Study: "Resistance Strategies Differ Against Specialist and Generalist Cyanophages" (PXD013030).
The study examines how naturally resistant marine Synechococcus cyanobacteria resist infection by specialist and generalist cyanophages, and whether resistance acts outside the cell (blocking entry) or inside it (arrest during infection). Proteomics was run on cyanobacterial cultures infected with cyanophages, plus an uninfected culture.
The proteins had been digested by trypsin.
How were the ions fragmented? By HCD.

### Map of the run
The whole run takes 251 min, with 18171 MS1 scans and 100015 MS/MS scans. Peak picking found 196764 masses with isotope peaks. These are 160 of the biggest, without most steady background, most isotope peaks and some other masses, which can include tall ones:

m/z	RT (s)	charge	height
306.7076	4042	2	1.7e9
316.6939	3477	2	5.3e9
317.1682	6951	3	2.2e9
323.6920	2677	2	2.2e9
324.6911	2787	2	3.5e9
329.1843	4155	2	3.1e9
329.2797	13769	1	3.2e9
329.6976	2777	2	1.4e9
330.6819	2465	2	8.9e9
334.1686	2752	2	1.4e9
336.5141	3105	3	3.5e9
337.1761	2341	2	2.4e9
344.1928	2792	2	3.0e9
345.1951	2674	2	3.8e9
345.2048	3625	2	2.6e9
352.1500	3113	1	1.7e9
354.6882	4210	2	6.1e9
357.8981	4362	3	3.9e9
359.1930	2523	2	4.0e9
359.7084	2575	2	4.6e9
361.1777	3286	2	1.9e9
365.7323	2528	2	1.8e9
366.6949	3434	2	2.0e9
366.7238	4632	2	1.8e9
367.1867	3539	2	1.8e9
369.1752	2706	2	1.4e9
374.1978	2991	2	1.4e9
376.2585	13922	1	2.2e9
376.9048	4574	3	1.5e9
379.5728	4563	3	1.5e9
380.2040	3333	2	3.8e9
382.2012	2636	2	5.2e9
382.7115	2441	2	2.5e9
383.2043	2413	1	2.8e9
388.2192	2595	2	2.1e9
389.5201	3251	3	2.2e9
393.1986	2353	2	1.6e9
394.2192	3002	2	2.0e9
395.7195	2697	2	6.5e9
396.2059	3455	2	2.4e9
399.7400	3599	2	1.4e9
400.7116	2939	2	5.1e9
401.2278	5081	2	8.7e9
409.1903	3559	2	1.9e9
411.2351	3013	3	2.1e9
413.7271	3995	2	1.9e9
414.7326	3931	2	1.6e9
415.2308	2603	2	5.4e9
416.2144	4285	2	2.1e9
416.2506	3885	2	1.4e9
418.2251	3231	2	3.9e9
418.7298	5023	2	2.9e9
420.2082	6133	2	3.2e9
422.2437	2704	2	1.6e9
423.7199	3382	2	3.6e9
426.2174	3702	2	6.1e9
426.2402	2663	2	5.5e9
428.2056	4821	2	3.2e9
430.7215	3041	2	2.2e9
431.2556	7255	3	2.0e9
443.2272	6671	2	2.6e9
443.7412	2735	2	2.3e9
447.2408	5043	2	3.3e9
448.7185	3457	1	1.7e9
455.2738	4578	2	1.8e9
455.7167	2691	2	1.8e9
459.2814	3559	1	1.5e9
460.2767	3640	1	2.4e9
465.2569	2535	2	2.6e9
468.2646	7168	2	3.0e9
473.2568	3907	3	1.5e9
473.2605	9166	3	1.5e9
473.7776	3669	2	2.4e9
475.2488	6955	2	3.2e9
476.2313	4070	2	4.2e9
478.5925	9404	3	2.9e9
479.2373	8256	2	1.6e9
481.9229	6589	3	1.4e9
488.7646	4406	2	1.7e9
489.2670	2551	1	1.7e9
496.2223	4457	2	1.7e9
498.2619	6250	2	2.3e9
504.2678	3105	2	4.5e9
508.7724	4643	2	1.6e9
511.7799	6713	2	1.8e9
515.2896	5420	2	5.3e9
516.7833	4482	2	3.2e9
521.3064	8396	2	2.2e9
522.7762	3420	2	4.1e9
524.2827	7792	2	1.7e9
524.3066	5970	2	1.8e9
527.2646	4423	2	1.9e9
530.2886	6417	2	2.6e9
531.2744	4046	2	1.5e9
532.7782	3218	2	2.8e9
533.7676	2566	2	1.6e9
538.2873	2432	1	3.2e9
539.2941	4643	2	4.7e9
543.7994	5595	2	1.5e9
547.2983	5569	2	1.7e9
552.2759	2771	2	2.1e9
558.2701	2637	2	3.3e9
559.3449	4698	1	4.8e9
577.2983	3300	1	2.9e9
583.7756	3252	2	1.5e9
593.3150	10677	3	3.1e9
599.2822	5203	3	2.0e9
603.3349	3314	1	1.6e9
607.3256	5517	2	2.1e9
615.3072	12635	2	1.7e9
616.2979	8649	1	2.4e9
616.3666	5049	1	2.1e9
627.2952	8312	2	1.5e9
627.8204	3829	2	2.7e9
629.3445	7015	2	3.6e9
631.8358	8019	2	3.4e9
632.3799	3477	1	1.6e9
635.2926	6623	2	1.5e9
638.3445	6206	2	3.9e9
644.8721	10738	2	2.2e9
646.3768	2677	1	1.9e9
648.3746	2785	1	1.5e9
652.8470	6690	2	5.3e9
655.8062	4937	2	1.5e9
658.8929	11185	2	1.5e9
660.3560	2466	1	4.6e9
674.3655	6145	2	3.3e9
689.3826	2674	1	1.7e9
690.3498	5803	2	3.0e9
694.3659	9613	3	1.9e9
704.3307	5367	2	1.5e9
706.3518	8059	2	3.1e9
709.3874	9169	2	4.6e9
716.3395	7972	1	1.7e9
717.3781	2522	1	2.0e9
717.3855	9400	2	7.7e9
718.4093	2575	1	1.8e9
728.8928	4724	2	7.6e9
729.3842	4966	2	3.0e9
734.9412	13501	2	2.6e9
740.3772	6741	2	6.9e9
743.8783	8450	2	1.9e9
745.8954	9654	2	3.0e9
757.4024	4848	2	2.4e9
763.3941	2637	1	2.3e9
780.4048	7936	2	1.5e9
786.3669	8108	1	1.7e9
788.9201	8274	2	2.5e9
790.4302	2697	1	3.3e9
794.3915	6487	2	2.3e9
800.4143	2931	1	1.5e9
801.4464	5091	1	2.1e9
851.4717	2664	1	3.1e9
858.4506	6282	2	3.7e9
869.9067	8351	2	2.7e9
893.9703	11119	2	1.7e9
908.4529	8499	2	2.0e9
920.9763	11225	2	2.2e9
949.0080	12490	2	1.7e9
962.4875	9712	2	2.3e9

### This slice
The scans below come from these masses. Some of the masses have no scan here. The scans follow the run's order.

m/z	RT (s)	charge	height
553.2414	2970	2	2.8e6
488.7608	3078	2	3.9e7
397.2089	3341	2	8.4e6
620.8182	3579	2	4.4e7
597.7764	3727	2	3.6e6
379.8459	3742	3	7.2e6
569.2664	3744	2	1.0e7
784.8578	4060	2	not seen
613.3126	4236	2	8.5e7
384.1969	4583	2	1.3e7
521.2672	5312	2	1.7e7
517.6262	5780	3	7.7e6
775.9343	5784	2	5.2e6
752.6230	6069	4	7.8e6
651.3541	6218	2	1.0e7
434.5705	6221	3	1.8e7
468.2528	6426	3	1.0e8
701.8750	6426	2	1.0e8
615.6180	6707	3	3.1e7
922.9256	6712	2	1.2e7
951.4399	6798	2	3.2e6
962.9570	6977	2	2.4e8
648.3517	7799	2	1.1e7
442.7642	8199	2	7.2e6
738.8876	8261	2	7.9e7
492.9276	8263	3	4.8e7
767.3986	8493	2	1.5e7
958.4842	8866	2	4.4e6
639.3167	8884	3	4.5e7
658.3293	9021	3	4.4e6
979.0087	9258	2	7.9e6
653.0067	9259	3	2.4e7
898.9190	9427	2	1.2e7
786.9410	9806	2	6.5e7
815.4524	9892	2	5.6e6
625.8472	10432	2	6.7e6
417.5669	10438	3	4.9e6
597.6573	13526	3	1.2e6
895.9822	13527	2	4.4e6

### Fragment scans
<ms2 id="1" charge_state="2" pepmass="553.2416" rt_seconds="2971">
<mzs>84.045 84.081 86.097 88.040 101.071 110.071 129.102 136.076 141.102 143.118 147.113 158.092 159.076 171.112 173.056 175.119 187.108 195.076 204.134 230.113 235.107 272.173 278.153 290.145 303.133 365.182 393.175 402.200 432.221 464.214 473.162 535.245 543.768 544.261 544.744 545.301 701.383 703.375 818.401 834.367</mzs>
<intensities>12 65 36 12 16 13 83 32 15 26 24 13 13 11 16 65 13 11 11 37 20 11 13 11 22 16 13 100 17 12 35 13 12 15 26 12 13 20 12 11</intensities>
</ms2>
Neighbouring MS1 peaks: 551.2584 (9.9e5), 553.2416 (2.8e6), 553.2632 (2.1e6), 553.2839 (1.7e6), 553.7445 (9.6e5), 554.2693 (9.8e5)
Best candidate: DGDDGTIQER
Estimated confidence: 0.99
Ions assigned: 84.045 imm(E-18), 86.097 imm(L/I), 88.040 a1, 101.071 imm(Q), 158.092 y1-17, 173.056 b2, 175.119 y1, 432.221 y3, 545.301 y4, 703.375 y6, 818.401 y7

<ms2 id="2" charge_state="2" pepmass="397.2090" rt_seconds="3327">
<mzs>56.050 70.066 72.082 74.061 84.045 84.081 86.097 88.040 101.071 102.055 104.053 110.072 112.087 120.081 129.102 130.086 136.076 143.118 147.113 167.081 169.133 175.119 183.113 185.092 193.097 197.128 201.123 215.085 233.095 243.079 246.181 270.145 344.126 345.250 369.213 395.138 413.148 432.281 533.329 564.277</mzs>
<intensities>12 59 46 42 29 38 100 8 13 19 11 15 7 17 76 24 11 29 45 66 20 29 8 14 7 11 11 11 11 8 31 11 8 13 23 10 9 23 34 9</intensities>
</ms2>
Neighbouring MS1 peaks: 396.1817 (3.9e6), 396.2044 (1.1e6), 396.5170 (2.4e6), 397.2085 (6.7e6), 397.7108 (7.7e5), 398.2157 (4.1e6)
Best candidate: EMTSVVK
Estimated confidence: 0.99
Ions assigned: 72.082 imm(V), 74.061 imm(T), 84.045 imm(E-18), 84.081 imm(K-17), 102.055 a1, 104.053 imm(M), 129.102 y1-18, 130.086 y1-17, 147.113 y1, 233.095 a2, 243.079 b2-18, 246.181 y2, 344.126 b3-18, 345.250 y3, 432.281 y4, 533.329 y5

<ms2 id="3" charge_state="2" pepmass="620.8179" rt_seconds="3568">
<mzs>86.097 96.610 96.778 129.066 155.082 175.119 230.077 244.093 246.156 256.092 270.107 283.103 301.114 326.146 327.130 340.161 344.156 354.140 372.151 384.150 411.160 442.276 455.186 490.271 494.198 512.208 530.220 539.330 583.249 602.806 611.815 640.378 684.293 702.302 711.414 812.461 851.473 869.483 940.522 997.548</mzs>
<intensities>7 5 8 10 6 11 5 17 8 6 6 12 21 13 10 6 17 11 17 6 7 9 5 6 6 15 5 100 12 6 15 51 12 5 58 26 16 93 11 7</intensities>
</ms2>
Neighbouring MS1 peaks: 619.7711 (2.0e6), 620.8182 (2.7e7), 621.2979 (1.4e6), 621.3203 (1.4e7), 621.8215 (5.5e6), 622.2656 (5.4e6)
Best candidate: AGDGAGTATPPVAR
Estimated confidence: 0.99
Ions assigned: 129.066 b2, 175.119 y1, 230.077 GDG internal, 244.093 b3, 246.156 y2, 283.103 b4-18, 301.114 b4, 344.156 a5, 354.140 b5-18, 372.151 b5, 411.160 b6-18, 442.276 y4, 490.271 y11-18^2+, 512.208 b7-18, 530.220 b7, 539.330 y5, 583.249 b8-18, 611.815 precursor-18^2+, 640.378 y6, 684.293 b9-18, 702.302 b9, 711.414 y7, 812.461 y8, 851.473 y9-18, 869.483 y9, 940.522 y10, 997.548 y11

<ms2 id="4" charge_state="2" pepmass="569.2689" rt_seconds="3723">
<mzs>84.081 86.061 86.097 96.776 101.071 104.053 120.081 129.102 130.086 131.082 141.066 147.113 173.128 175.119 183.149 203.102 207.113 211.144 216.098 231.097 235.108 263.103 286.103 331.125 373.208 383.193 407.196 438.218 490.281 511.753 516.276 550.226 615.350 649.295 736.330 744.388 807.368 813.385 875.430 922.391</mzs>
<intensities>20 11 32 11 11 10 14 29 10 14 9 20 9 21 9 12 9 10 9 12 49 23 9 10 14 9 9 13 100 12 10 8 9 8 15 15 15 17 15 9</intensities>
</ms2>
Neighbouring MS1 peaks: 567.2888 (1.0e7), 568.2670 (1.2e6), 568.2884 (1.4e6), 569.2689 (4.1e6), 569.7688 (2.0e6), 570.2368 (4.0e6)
Best candidate: DFMEKNPEK
Estimated confidence: 0.99
Ions assigned: 84.081 imm(K-17), 104.053 imm(M), 120.081 imm(F), 129.102 y1-18, 130.086 y1-17, 147.113 y1, 235.108 a2, 263.103 b2, 373.208 y3, 438.218 y7^2+, 511.753 y8^2+, 615.350 y5, 744.388 y6, 875.430 y7

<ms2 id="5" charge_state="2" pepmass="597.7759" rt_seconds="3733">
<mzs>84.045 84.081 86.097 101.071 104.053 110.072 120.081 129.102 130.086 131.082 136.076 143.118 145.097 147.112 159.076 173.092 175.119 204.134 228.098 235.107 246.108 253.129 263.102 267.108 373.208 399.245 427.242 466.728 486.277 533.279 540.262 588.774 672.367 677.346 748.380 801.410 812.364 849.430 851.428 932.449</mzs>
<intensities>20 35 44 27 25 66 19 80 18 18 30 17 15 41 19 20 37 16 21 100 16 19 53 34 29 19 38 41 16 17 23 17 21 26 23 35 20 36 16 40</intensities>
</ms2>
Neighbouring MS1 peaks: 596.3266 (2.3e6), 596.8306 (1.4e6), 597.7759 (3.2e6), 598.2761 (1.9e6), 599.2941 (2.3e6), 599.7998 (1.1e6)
Relative to scan 4, this peptide measures about 57.01 Da heavier. Shared peaks include scan 4's b2, y1 and y3. Moved by the same mass, divided by the ion's charge: that scan's y5 to 672.367, y6 to 801.410, y7 to 932.449, y7^2+ to 466.728, y8^2+ to 540.262.
Best candidate: DFMEK[Carbamidomethyl]NPEK
Estimated confidence: 0.70
Ions assigned: 84.045 imm(E-18), 84.081 imm(K-17), 104.053 imm(M), 120.081 imm(F), 129.102 y1-18, 130.086 y1-17, 147.112 y1, 235.107 a2, 263.102 b2, 373.208 y3, 466.728 y7^2+, 540.262 y8^2+, 588.774 precursor-18^2+, 672.367 y5, 801.410 y6, 932.449 y7

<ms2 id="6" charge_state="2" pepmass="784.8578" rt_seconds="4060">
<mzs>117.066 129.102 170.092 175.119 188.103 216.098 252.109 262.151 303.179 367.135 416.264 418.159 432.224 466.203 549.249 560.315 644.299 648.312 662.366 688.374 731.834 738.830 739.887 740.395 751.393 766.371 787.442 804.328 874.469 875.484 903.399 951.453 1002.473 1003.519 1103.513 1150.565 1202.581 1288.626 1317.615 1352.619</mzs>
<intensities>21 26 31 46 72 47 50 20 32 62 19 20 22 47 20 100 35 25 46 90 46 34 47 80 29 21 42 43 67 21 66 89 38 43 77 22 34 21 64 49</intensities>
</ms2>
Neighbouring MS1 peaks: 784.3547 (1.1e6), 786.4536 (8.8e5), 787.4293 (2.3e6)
Best candidate: [Carbamidomethyl]-GHDVTVVC[Carbamidomethyl]PDQER
Estimated confidence: 0.70
Could also be: GH[Carbamidomethyl]DVTVVC[Carbamidomethyl]PDQER [0.05]
Localization is not certain.
Ions assigned for the leading candidate: 175.119 y1, 252.109 b2, 367.135 b3, 432.224 y3, 466.203 b4, 644.299 y5, 648.312 b6-18, 804.328 y6, 903.399 y7, 1002.473 y8, 1103.513 y9, 1202.581 y10, 1317.615 y11

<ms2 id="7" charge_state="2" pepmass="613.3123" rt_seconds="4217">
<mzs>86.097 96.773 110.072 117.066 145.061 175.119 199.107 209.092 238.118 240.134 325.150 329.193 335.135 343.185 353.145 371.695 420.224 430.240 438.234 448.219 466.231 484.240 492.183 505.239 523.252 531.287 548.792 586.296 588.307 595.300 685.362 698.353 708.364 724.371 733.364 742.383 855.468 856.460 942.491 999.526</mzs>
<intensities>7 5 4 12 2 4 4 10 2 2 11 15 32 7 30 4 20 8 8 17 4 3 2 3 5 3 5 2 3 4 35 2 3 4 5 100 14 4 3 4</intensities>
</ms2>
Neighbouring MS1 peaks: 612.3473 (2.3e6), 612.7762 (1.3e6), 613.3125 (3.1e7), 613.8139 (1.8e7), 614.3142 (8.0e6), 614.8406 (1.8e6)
Best candidate: EPGSIGPGTTPGR
Estimated confidence: 0.99
Ions assigned: 86.097 imm(L/I), 117.066 GS-28 internal, 145.061 GS internal, 175.119 y1, 199.107 a2, 209.092 b2-18, 329.193 y3, 343.185 y7^2+, 353.145 b4-18, 371.695 y8^2+, 430.240 y4, 466.231 b5-18, 484.240 b5, 523.252 b6-18, 531.287 y5, 548.792 y12^2+, 588.307 y6, 685.362 y7, 724.371 y8-18, 742.383 y8, 855.468 y9, 942.491 y10, 999.526 y11

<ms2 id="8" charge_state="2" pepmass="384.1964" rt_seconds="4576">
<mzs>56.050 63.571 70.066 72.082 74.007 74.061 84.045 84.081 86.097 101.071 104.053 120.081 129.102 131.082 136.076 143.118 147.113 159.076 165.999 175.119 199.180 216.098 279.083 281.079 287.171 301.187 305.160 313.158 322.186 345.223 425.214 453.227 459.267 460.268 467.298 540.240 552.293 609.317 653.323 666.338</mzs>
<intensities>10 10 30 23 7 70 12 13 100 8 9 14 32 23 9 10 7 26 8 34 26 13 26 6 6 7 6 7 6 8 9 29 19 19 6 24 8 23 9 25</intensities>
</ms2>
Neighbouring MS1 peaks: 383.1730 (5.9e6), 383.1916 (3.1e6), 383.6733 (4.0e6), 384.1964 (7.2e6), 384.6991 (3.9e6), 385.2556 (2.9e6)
Best candidate: TGGVMFR
Estimated confidence: 0.99
Ions assigned: 72.082 imm(V), 74.061 a1, 104.053 imm(M), 120.081 imm(F), 131.082 a2, 159.076 b2, 175.119 y1, 216.098 b3, 305.160 y5^2+, 322.186 y2, 453.227 y3, 552.293 y4, 609.317 y5, 666.338 y6

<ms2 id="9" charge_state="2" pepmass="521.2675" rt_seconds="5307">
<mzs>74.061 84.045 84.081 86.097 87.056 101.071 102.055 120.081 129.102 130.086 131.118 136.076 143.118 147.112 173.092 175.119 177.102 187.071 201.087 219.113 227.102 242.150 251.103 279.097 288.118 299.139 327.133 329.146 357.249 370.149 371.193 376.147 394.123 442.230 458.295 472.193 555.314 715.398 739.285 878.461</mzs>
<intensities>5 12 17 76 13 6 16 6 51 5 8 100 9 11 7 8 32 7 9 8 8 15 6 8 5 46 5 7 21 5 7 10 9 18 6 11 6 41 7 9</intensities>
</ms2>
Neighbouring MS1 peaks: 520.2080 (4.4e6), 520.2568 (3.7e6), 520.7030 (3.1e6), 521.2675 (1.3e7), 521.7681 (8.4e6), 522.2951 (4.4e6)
Best candidate: YYGAETPLK
Estimated confidence: 0.99
Ions assigned: 74.061 imm(T), 84.045 imm(E-18), 84.081 imm(K-17), 86.097 imm(L/I), 102.055 imm(E), 129.102 y1-18, 130.086 y1-17, 136.076 imm(Y), 147.112 y1, 173.092 AE-28 internal, 201.087 AE internal, 299.139 a2, 327.133 b2, 357.249 y3, 458.295 y4, 715.398 y7, 878.461 y8

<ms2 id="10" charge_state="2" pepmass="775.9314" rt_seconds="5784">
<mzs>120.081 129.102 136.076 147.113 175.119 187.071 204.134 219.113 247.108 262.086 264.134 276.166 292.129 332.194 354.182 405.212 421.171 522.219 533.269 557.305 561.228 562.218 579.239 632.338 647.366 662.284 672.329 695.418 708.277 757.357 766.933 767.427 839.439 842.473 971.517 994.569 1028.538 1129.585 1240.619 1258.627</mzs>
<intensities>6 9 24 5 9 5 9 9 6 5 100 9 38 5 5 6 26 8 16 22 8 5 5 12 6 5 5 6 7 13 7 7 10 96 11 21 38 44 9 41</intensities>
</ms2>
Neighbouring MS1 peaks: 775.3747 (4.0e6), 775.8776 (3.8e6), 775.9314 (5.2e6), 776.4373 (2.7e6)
Best candidate: TRQPLVAIDGPAGAGK
Estimated confidence: 0.85
Ions assigned: 129.102 y1-18, 147.113 y1, 204.134 y2, 332.194 y4, 557.305 y7, 647.366 y14^2+, 672.329 y8, 695.418 b6, 766.933 precursor-18^2+, 767.427 precursor-17^2+, 994.569 b9

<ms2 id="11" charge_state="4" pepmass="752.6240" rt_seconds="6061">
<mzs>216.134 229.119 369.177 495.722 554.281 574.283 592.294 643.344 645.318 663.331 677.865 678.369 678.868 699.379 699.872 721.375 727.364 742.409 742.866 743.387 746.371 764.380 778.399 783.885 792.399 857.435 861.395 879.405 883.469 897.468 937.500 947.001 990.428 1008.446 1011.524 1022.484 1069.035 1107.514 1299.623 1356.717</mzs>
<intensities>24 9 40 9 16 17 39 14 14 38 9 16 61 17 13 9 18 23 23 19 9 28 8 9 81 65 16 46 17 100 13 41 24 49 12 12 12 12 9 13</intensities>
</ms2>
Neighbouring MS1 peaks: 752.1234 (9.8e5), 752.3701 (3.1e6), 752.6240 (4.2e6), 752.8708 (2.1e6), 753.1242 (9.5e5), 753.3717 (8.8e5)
Best candidate: not identified

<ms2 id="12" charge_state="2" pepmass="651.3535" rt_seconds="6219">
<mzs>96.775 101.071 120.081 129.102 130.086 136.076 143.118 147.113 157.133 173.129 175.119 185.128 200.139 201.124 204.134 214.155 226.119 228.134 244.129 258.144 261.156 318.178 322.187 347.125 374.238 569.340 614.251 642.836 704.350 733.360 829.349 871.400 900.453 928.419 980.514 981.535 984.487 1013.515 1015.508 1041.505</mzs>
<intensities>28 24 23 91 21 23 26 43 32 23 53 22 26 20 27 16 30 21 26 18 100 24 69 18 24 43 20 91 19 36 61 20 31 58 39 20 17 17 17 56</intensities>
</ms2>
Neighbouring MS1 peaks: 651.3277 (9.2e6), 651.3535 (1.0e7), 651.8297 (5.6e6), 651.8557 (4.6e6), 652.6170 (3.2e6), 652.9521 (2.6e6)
Best candidate: RLGLEPGQEFR
Estimated confidence: 0.90
Ions assigned: 101.071 imm(Q), 120.081 imm(F), 175.119 y1, 322.187 y2, 569.340 b5, 642.836 precursor-17^2+, 733.360 y6, 980.514 b9

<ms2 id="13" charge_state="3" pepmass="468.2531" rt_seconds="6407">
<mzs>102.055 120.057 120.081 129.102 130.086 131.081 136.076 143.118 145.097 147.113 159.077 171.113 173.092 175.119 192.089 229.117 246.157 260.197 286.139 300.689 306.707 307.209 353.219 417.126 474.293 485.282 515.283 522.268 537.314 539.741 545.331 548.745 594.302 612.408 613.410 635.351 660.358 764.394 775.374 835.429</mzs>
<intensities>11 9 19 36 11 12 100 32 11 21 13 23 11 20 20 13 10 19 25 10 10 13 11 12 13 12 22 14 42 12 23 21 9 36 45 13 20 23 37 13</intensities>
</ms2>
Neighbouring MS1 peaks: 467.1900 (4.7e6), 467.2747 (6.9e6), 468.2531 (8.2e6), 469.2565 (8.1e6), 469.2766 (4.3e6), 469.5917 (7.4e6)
Best candidate: TKVEGIDDADVLK
Estimated confidence: 0.99
Ions assigned: 102.055 imm(E), 129.102 y1-18, 130.086 y1-17, 147.113 y1, 260.197 y2, 286.139 VEG internal, 417.126 DDAD internal, 474.293 y4, 515.283 b5, 545.331 y5, 660.358 y6

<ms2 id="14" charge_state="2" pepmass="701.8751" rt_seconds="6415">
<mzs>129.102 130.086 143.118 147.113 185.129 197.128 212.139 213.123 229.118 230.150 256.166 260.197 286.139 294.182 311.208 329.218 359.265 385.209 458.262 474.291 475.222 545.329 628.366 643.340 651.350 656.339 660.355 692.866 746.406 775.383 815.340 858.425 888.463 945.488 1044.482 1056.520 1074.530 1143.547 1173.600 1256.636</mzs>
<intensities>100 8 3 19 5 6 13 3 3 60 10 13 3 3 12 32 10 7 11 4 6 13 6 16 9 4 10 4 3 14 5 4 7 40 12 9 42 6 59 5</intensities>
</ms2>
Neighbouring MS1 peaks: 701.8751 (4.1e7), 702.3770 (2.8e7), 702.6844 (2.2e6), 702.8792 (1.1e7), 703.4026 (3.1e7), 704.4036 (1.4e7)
The same neutral mass as scan 13, at another charge and at about the same time. Recurring here: scan 13's y1, y2, y4, y5 and y6.
Best candidate: TKVEGIDDADVLK
Estimated confidence: 0.99
Ions assigned: 129.102 y1-18, 130.086 y1-17, 147.113 y1, 212.139 b2-18, 213.123 b2-17, 229.118 VE internal, 230.150 b2, 260.197 y2, 286.139 VEG internal, 311.208 b3-18, 329.218 b3, 359.265 y3, 458.262 b4, 474.291 y4, 545.329 y5, 628.366 b6, 651.350 y12^2+, 660.355 y6, 692.866 precursor-18^2+, 775.383 y7, 858.425 b8, 888.463 y8, 945.488 y9, 1044.482 b10, 1056.520 y10-18, 1074.530 y10, 1143.547 b11, 1173.600 y11, 1256.636 b12

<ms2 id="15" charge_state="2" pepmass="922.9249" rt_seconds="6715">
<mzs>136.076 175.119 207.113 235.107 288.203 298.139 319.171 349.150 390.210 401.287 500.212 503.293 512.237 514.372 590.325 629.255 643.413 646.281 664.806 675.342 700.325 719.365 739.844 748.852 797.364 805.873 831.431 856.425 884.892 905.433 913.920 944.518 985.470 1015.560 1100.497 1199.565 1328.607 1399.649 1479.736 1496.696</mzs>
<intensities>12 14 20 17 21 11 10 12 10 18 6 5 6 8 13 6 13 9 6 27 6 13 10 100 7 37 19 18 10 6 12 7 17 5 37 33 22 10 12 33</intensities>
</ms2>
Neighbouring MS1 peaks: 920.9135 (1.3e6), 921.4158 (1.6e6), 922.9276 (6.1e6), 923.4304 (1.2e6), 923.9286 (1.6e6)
Best candidate: SFNPAEVDEHESLAGSR
Estimated confidence: 0.99
Ions assigned: 175.119 y1, 207.113 a2, 235.107 b2, 298.139 PAE internal, 319.171 y3, 349.150 b3, 390.210 y4, 500.212 b5-17, 503.293 y5, 512.237 PAEVD internal, 590.325 y6, 629.255 b6-17, 646.281 b6, 664.806 y12^2+, 700.325 y13^2+, 719.365 y7, 739.844 y14-18^2+, 748.852 y14^2+, 797.364 y15-17^2+, 805.873 y15^2+, 856.425 y8, 913.920 precursor-18^2+, 985.470 y9, 1100.497 y10, 1199.565 y11, 1328.607 y12, 1399.649 y13, 1496.696 y14

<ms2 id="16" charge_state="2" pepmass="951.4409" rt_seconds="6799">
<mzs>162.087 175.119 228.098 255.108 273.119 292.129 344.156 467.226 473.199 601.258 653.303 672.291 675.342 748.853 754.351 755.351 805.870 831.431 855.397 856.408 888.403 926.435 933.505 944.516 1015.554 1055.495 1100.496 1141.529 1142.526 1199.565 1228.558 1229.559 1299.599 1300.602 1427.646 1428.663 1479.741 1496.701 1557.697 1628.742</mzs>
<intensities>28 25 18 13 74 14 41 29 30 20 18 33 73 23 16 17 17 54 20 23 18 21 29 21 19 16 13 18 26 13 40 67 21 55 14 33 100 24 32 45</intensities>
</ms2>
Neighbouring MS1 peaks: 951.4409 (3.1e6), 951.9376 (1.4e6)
Best candidate: no confident match

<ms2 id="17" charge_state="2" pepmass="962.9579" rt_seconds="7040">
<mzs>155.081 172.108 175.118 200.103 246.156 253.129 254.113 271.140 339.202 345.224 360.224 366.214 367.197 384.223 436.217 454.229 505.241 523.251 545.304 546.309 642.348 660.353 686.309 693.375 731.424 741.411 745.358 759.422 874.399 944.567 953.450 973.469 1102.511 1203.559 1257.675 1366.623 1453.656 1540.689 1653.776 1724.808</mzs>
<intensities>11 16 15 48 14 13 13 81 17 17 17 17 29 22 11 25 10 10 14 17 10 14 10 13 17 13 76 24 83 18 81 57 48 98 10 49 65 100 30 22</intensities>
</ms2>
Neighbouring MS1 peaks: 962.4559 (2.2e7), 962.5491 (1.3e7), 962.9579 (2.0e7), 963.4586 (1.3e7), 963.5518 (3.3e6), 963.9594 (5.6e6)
Best candidate: none found

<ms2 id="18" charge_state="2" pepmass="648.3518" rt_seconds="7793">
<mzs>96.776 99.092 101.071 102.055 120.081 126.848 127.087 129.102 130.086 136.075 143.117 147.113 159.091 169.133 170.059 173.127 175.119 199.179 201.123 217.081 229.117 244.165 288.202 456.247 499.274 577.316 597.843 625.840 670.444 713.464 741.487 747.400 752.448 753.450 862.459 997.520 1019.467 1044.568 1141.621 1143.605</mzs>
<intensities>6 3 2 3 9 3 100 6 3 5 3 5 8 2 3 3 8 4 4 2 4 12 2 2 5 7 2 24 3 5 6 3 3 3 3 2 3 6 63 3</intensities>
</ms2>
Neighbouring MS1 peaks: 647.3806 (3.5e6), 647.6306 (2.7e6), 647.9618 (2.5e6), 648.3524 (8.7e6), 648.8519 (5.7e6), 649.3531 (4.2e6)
Best candidate: [Carbamidomethyl]-PPSEDAQLLLR
Estimated confidence: 0.90
Ions assigned: 101.071 imm(Q), 102.055 imm(E), 127.087 a1, 175.119 y1, 217.081 SE internal, 288.202 y2, 713.464 y6, 1044.568 y9, 1141.621 y10

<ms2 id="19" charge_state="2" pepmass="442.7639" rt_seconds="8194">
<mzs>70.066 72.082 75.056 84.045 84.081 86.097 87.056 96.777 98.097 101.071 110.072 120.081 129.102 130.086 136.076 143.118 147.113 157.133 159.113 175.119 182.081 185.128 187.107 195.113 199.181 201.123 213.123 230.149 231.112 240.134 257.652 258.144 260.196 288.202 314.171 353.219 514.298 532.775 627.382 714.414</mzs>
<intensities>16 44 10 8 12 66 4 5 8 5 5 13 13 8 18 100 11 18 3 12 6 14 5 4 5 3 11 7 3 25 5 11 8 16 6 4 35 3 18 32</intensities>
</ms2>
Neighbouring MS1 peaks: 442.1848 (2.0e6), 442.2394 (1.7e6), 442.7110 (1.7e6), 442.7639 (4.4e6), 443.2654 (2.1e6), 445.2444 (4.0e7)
Best candidate: KEIPEIR
Estimated confidence: 0.45
Could also be: KELPELR [0.45]
The sequence fits with Ile and with Leu.
Ions assigned for the leading candidate: 70.066 imm(P), 84.045 imm(E-18), 84.081 imm(K-17), 86.097 imm(L/I), 175.119 y1, 230.149 a2, 240.134 b2-18, 257.652 y4^2+, 258.144 b2, 288.202 y2, 353.219 b3-18, 514.298 y4, 627.382 y5

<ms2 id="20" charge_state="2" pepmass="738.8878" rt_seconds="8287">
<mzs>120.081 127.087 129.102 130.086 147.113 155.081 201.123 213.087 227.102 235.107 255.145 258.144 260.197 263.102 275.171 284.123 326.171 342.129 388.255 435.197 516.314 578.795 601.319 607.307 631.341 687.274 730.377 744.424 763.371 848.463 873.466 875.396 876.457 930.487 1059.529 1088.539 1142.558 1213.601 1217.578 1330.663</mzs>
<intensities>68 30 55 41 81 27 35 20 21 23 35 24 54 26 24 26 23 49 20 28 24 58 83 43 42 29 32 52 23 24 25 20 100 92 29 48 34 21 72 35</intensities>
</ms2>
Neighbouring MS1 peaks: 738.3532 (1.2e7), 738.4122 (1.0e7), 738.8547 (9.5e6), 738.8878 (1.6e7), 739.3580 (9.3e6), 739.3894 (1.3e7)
Best candidate: RYDLNTLPDELK
Estimated confidence: 0.99
Ions assigned: 129.102 y1-18, 130.086 y1-17, 147.113 y1, 260.197 y2, 326.171 LPD internal, 342.129 PDE internal, 435.197 b3, 601.319 y5, 730.377 precursor-17^2+, 763.371 b6, 848.463 a7, 876.457 b7, 1088.539 b9, 1217.578 b10, 1330.663 b11
Apparently also in the isolation window: FDGPEGELDQLQK [z=2] - 263.102 b2, 275.171 y2, 388.255 y3, 516.314 y4, 631.341 y5, 744.424 y6, 873.466 y7, 930.487 y8, 1059.529 y9, 1213.601 y11

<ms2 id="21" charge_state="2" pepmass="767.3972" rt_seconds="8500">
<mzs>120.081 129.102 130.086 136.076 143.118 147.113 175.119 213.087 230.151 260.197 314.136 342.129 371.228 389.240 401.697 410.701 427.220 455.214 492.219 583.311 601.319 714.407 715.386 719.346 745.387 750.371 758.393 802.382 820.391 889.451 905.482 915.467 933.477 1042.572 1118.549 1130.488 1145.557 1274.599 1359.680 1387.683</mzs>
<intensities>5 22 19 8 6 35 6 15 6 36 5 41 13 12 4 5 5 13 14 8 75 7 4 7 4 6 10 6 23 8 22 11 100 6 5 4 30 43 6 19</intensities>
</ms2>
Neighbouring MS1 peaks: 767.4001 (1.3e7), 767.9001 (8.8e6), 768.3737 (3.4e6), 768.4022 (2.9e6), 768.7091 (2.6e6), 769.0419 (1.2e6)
Best candidate: [Carbamidomethyl]-RYDLNTLPDELK
Estimated confidence: 0.50
Could also be: RYD[Carbamidomethyl]LNTLPDELK [0.20]
Localization is not certain.
Ions assigned for the leading candidate: 129.102 y1-18, 130.086 y1-17, 136.076 imm(Y), 147.113 y1, 213.087 PD internal, 260.197 y2, 342.129 PDE internal, 371.228 y3-18, 389.240 y3, 401.697 b6-18^2+, 410.701 b6^2+, 427.220 TLPD internal, 455.214 LPDE internal, 492.219 b3, 583.311 y5-18, 601.319 y5, 714.407 y6, 719.346 b5, 758.393 precursor-18^2+, 802.382 b6-18, 820.391 b6, 905.482 a7, 915.467 b7-18, 933.477 b7, 1042.572 y9, 1145.557 b9, 1274.599 b10, 1359.680 a11, 1387.683 b11

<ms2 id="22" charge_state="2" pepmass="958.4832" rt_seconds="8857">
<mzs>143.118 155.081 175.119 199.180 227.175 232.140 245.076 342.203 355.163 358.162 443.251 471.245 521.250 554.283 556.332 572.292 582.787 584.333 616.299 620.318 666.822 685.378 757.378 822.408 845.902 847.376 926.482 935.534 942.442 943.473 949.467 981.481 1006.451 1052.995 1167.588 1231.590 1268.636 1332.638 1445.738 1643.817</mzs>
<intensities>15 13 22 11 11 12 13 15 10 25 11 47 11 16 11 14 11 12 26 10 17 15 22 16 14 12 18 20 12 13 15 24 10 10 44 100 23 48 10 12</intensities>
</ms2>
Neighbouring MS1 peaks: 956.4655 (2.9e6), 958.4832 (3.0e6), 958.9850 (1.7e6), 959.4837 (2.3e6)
Best candidate: LLDEITPDYVHVM[Oxidation]AAGR
Estimated confidence: 0.99
Ions assigned: 175.119 y1, 199.180 a2, 227.175 b2, 232.140 y2, 245.076 DE internal, 342.203 b3, 358.162 LDE internal, 443.251 a4, 471.245 b4, 521.250 y5, 556.332 a5, 584.333 b5, 616.299 y11^2+, 620.318 y6, 666.822 y12^2+, 685.378 b6, 757.378 y7, 926.482 precursor-64^2+, 1167.588 y11-64, 1231.590 y11, 1268.636 y12-64, 1332.638 y12

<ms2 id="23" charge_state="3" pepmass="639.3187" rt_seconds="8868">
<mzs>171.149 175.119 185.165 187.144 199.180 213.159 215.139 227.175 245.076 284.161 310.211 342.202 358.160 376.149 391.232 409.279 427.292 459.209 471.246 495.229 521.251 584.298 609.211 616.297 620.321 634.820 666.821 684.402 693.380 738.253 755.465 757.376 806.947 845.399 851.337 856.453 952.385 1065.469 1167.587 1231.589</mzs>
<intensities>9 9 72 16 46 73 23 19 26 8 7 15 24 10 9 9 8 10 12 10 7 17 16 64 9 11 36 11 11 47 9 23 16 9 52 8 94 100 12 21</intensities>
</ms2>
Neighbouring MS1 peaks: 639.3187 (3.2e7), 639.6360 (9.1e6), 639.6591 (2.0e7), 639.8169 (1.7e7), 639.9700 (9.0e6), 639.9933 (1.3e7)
Same neutral mass as scan 22, in a different charge state and at about the same time. Recurring here: scan 22's b4, y1, y5, y6, y7, y11, y11^2+ and y12^2+.
Best candidate: LLDEITPDYVHVM[Oxidation]AAGR
Estimated confidence: 0.90
Ions assigned: 175.119 y1, 199.180 a2, 227.175 b2, 342.202 b3, 358.160 LDE internal, 376.149 PDY internal, 459.209 DEIT internal, 471.246 b4, 521.251 y5, 584.298 y11-64^2+, 616.297 y11^2+, 620.321 y6, 634.820 y12-64^2+, 666.821 y12^2+, 693.380 y7-64, 757.376 y7, 845.399 y15^2+, 856.453 y8, 1167.587 y11-64, 1231.589 y11

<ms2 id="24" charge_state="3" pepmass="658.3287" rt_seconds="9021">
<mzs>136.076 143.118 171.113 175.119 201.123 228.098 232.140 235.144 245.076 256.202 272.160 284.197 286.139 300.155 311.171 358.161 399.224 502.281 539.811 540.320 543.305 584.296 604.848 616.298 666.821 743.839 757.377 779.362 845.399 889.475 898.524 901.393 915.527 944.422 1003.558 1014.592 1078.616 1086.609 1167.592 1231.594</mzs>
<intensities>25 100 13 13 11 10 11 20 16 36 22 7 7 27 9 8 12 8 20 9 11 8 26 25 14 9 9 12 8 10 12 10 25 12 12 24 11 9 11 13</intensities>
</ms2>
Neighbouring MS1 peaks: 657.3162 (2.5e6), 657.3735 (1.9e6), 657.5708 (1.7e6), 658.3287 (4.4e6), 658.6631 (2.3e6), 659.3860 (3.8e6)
Compared with scan 22, the neutral mass is about 57.01 Da heavier. Shared peaks include scan 22's y1, y2, y7, y11, y11^2+ and y12^2+. Shifted by that mass: scan 22's b3 to 399.224.
Best candidate: [Carbamidomethyl]-LLDEITPDYVHVM[Oxidation]AAGR
Estimated confidence: 0.85
Ions assigned: 136.076 imm(Y), 143.118 a1, 171.113 b1, 175.119 y1, 232.140 y2, 245.076 DE internal, 256.202 a2, 284.197 b2, 358.161 LDE internal, 399.224 b3, 584.296 y11-64^2+, 616.298 y11^2+, 666.821 y12^2+, 757.377 y7, 845.399 y15^2+, 1167.592 y11-64, 1231.594 y11

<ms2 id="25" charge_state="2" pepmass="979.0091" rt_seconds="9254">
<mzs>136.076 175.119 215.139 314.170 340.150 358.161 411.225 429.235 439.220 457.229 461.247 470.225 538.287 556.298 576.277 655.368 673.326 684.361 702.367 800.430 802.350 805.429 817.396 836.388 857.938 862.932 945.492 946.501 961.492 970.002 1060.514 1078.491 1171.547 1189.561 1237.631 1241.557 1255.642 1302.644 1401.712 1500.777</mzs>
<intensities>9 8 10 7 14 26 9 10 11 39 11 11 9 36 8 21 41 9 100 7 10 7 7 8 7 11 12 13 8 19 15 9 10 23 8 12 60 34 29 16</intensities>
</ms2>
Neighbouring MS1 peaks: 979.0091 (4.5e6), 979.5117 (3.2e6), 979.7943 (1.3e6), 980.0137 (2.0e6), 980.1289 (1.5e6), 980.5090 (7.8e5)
Best candidate: EIDVVVLEDKDPKEDTL
Estimated confidence: 0.99
Ions assigned: 215.139 a2, 314.170 DVV internal, 340.150 b3-18, 358.161 b3, 429.235 a4, 439.220 b4-18, 457.229 b4, 470.225 DPKE internal, 538.287 b5-18, 556.298 b5, 655.368 b6, 684.361 y6-18, 702.367 y6, 800.430 y14^2+, 817.396 y7, 857.938 y15^2+, 862.932 b15^2+, 945.492 y8, 946.501 y8 M+1, 970.002 precursor-18^2+, 1060.514 y9, 1171.547 y10-18, 1189.561 y10, 1237.631 b11-18, 1255.642 b11, 1302.644 y11, 1401.712 y12, 1500.777 y13

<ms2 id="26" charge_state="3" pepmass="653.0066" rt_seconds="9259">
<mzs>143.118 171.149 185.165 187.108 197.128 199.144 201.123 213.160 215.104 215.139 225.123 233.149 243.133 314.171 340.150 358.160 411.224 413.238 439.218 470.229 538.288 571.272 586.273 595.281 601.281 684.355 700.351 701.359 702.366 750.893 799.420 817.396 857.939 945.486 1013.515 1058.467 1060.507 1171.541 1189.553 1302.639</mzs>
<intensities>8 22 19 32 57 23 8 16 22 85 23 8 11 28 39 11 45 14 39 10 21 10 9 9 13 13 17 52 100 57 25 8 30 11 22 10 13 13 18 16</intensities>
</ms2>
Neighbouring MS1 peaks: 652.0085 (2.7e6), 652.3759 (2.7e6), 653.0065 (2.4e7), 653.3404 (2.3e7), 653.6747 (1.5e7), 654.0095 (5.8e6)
The same neutral mass as scan 25, in a different charge state and at about the same time. Recurring here: that scan's b3, y6, y7, y8, y9, y10, y11 and y15^2+.
Best candidate: EIDVVVLEDKDPKEDTL
Estimated confidence: 0.99
Ions assigned: 171.149 VV-28 internal, 185.165 VL-28 internal, 187.108 DV-28 internal, 199.144 VV internal, 213.160 VL internal, 215.104 DV internal, 215.139 a2, 225.123 b2-18, 233.149 y2, 243.133 b2, 314.171 DVV internal, 340.150 b3-18, 358.160 b3, 413.238 DVVV internal, 439.218 b4-18, 538.288 b5-18, 571.272 PKEDT internal, 586.273 y10-18^2+, 595.281 y10^2+, 684.355 y6-18, 701.359 y12^2+, 702.366 y6, 750.893 y13^2+, 817.396 y7, 857.939 y15^2+, 945.486 y8, 1060.507 y9, 1171.541 y10-18, 1189.553 y10, 1302.639 y11

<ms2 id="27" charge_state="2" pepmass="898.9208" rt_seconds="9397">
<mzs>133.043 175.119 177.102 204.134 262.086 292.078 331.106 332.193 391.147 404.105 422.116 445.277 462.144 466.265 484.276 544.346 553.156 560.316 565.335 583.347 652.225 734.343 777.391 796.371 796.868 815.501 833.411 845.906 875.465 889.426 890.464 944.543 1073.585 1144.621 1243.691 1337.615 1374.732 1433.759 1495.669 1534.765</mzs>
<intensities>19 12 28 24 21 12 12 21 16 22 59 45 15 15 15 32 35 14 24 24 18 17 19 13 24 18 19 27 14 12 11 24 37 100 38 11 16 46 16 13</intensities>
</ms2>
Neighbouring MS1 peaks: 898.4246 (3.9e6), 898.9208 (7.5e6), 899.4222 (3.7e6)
Best candidate: unknown
Several fragments fit a peptide of similar m/z: C[Carbamidomethyl]TC[Carbamidomethyl]MVAEESAIVLQGK [z=2] - 204.134 y2, 262.086 b2, 332.193 y3, 422.116 b3, 445.277 y4, 544.346 y5, 553.156 b4, 652.225 b5, 815.501 y8, 944.543 y9, 1073.585 y10, 1144.621 y11, 1243.691 y12, 1374.732 y13, 1534.765 y14

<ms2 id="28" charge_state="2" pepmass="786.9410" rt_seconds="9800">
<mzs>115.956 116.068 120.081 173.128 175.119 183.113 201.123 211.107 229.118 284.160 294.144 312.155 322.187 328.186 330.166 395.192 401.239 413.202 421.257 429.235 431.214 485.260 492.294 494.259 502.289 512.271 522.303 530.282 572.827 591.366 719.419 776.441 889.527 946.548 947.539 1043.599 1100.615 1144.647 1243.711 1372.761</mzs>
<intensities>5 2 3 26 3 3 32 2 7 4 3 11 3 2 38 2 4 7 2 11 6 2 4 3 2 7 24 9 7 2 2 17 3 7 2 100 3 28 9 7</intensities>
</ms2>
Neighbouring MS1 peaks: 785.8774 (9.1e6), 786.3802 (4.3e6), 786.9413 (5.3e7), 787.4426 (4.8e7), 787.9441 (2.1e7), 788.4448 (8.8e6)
Best candidate: TVEVTPGIGQVAVFR
Estimated confidence: 0.99
Ions assigned: 120.081 imm(F), 173.128 a2, 175.119 y1, 183.113 b2-18, 201.123 b2, 211.107 VE-18 internal, 229.118 VE internal, 312.155 b3-18, 322.187 y2, 328.186 VEV internal, 330.166 b3, 401.239 a4, 421.257 y3, 429.235 b4, 492.294 y4, 502.289 a5, 512.271 b5-18, 522.303 y10^2+, 530.282 b5, 572.827 y11^2+, 591.366 y5, 719.419 y6, 776.441 y7, 889.527 y8, 946.548 y9, 1043.599 y10, 1144.647 y11, 1243.711 y12, 1372.761 y13

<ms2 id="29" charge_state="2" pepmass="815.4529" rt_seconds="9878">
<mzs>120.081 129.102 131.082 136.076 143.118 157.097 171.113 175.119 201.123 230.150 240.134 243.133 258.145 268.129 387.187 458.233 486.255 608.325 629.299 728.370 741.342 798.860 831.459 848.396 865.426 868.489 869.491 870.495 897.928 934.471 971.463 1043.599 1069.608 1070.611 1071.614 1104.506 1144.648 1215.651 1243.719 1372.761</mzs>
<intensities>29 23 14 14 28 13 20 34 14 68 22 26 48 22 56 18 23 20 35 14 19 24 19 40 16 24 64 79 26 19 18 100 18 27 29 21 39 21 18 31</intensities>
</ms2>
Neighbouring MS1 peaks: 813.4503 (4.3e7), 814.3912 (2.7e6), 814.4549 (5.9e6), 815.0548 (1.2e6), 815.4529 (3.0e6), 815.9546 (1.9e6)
Best candidate: [Carbamidomethyl]-TVEVTPGIGQVAVFR
Estimated confidence: 0.35
Ions assigned: 120.081 imm(F), 131.082 a1, 143.118 GI-28 internal, 171.113 GI internal, 175.119 y1, 201.123 VT internal, 230.150 a2, 240.134 b2-18, 258.145 b2, 387.187 b3, 486.255 b4, 1043.599 y10, 1144.648 y11, 1243.719 y12, 1372.761 y13

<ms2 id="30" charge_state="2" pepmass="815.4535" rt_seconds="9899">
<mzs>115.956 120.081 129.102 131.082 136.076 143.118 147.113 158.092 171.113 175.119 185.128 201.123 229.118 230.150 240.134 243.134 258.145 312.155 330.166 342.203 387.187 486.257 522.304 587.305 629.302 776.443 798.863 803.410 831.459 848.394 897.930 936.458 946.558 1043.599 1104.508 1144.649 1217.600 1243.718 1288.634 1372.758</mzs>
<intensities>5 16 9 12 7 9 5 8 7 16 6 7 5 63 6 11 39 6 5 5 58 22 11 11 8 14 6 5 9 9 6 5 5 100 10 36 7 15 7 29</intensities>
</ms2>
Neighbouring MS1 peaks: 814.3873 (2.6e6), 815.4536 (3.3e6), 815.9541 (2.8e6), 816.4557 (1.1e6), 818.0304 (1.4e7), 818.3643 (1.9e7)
Relative to scan 28, the neutral mass is about 57.02 Da heavier. The peaks in common include that scan's y1, y7, y10, y10^2+, y11, y12 and y13. Shifted by that mass: that scan's b2 to 258.145, b3 to 387.187, b4 to 486.257, b5 to 587.305.
Best candidate: [Carbamidomethyl]-TVEVTPGIGQVAVFR
Estimated confidence: 0.65
Ions assigned: 120.081 imm(F), 131.082 a1, 143.118 GI-28 internal, 158.092 y1-17, 171.113 GI internal, 175.119 y1, 201.123 VT internal, 229.118 VE internal, 230.150 a2, 240.134 b2-18, 258.145 b2, 312.155 EVT-18 internal, 330.166 EVT internal, 387.187 b3, 486.257 b4, 522.304 y10^2+, 587.305 b5, 776.443 y7, 1043.599 y10, 1144.649 y11, 1243.718 y12, 1372.758 y13

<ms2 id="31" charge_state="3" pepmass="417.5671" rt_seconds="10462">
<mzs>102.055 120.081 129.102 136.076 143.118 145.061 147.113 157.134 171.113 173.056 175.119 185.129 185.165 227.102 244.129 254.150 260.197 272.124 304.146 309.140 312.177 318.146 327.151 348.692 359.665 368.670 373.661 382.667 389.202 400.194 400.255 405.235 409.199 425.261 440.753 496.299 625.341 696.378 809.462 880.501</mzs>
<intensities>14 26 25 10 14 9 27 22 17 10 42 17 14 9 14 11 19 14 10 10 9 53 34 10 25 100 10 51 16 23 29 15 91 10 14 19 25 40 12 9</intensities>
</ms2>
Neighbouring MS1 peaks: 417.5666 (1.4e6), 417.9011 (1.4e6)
Best candidate: N[Deamidated]GVVALAEALHR
Estimated confidence: 0.98
Ions assigned: 102.055 imm(E), 145.061 a2, 173.056 b2, 175.119 y1, 244.129 a3, 272.124 b3, 312.177 y2, 348.692 y6^2+, 405.235 y7^2+, 425.261 y3, 440.753 y8^2+, 496.299 y4, 625.341 y5, 696.378 y6, 809.462 y7, 880.501 y8

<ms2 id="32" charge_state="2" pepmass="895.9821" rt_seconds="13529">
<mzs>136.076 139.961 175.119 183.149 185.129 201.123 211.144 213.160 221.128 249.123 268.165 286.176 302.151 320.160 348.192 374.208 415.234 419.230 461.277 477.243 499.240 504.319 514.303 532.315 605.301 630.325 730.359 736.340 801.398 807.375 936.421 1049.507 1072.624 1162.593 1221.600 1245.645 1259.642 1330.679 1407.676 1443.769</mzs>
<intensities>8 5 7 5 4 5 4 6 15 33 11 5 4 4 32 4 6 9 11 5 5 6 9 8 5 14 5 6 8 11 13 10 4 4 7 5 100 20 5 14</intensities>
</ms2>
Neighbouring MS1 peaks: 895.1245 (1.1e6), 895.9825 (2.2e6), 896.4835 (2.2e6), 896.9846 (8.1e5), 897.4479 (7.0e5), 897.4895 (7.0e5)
Best candidate: TFVLAPLLEAMQGSASR
Estimated confidence: 0.90
Ions assigned: 175.119 y1, 183.149 PL-28 internal, 185.129 LA internal, 211.144 PL internal, 213.160 VL internal, 221.128 a2, 249.123 b2, 348.192 b3, 461.277 b4, 477.243 y5, 504.319 a5, 514.303 b5-18, 532.315 b5, 605.301 y6, 630.325 y12^2+, 736.340 y7, 807.375 y8, 936.421 y9, 1049.507 y10, 1162.593 y11, 1259.642 y12, 1330.679 y13, 1443.769 y14

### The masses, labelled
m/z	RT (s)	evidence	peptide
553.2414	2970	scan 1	DGDDGTIQER
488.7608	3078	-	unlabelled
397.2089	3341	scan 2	EMTSVVK
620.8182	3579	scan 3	AGDGAGTATPPVAR
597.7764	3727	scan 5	DFMEK[Carbamidomethyl]NPEK (uncertain)
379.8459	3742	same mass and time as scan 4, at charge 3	DFMEKNPEK
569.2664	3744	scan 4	DFMEKNPEK
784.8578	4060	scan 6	[Carbamidomethyl]-GHDVTVVC[Carbamidomethyl]PDQER (uncertain)
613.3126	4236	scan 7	EPGSIGPGTTPGR
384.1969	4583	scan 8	TGGVMFR
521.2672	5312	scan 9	YYGAETPLK
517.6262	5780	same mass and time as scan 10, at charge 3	TRQPLVAIDGPAGAGK
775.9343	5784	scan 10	TRQPLVAIDGPAGAGK
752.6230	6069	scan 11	unlabelled
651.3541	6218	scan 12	RLGLEPGQEFR
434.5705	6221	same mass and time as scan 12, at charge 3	RLGLEPGQEFR
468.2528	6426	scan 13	TKVEGIDDADVLK
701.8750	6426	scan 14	TKVEGIDDADVLK
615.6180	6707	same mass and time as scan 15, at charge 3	SFNPAEVDEHESLAGSR
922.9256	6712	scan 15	SFNPAEVDEHESLAGSR
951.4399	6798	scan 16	unlabelled
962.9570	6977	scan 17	unlabelled
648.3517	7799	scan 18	[Carbamidomethyl]-PPSEDAQLLLR
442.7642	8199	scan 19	KEIPEIR (I or L uncertain)
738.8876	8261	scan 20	RYDLNTLPDELK
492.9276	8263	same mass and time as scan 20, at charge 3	RYDLNTLPDELK
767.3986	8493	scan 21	[Carbamidomethyl]-RYDLNTLPDELK (only a guess)
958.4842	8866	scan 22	LLDEITPDYVHVM[Oxidation]AAGR
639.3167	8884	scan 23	LLDEITPDYVHVM[Oxidation]AAGR
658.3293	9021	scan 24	[Carbamidomethyl]-LLDEITPDYVHVM[Oxidation]AAGR
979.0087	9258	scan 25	EIDVVVLEDKDPKEDTL
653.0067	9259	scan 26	EIDVVVLEDKDPKEDTL
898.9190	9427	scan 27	unlabelled
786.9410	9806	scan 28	TVEVTPGIGQVAVFR
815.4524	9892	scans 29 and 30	[Carbamidomethyl]-TVEVTPGIGQVAVFR (uncertain)
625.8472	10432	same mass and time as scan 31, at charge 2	N[Deamidated]GVVALAEALHR
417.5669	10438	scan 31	N[Deamidated]GVVALAEALHR
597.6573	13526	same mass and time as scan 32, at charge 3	TFVLAPLLEAMQGSASR
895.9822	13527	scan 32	TFVLAPLLEAMQGSASR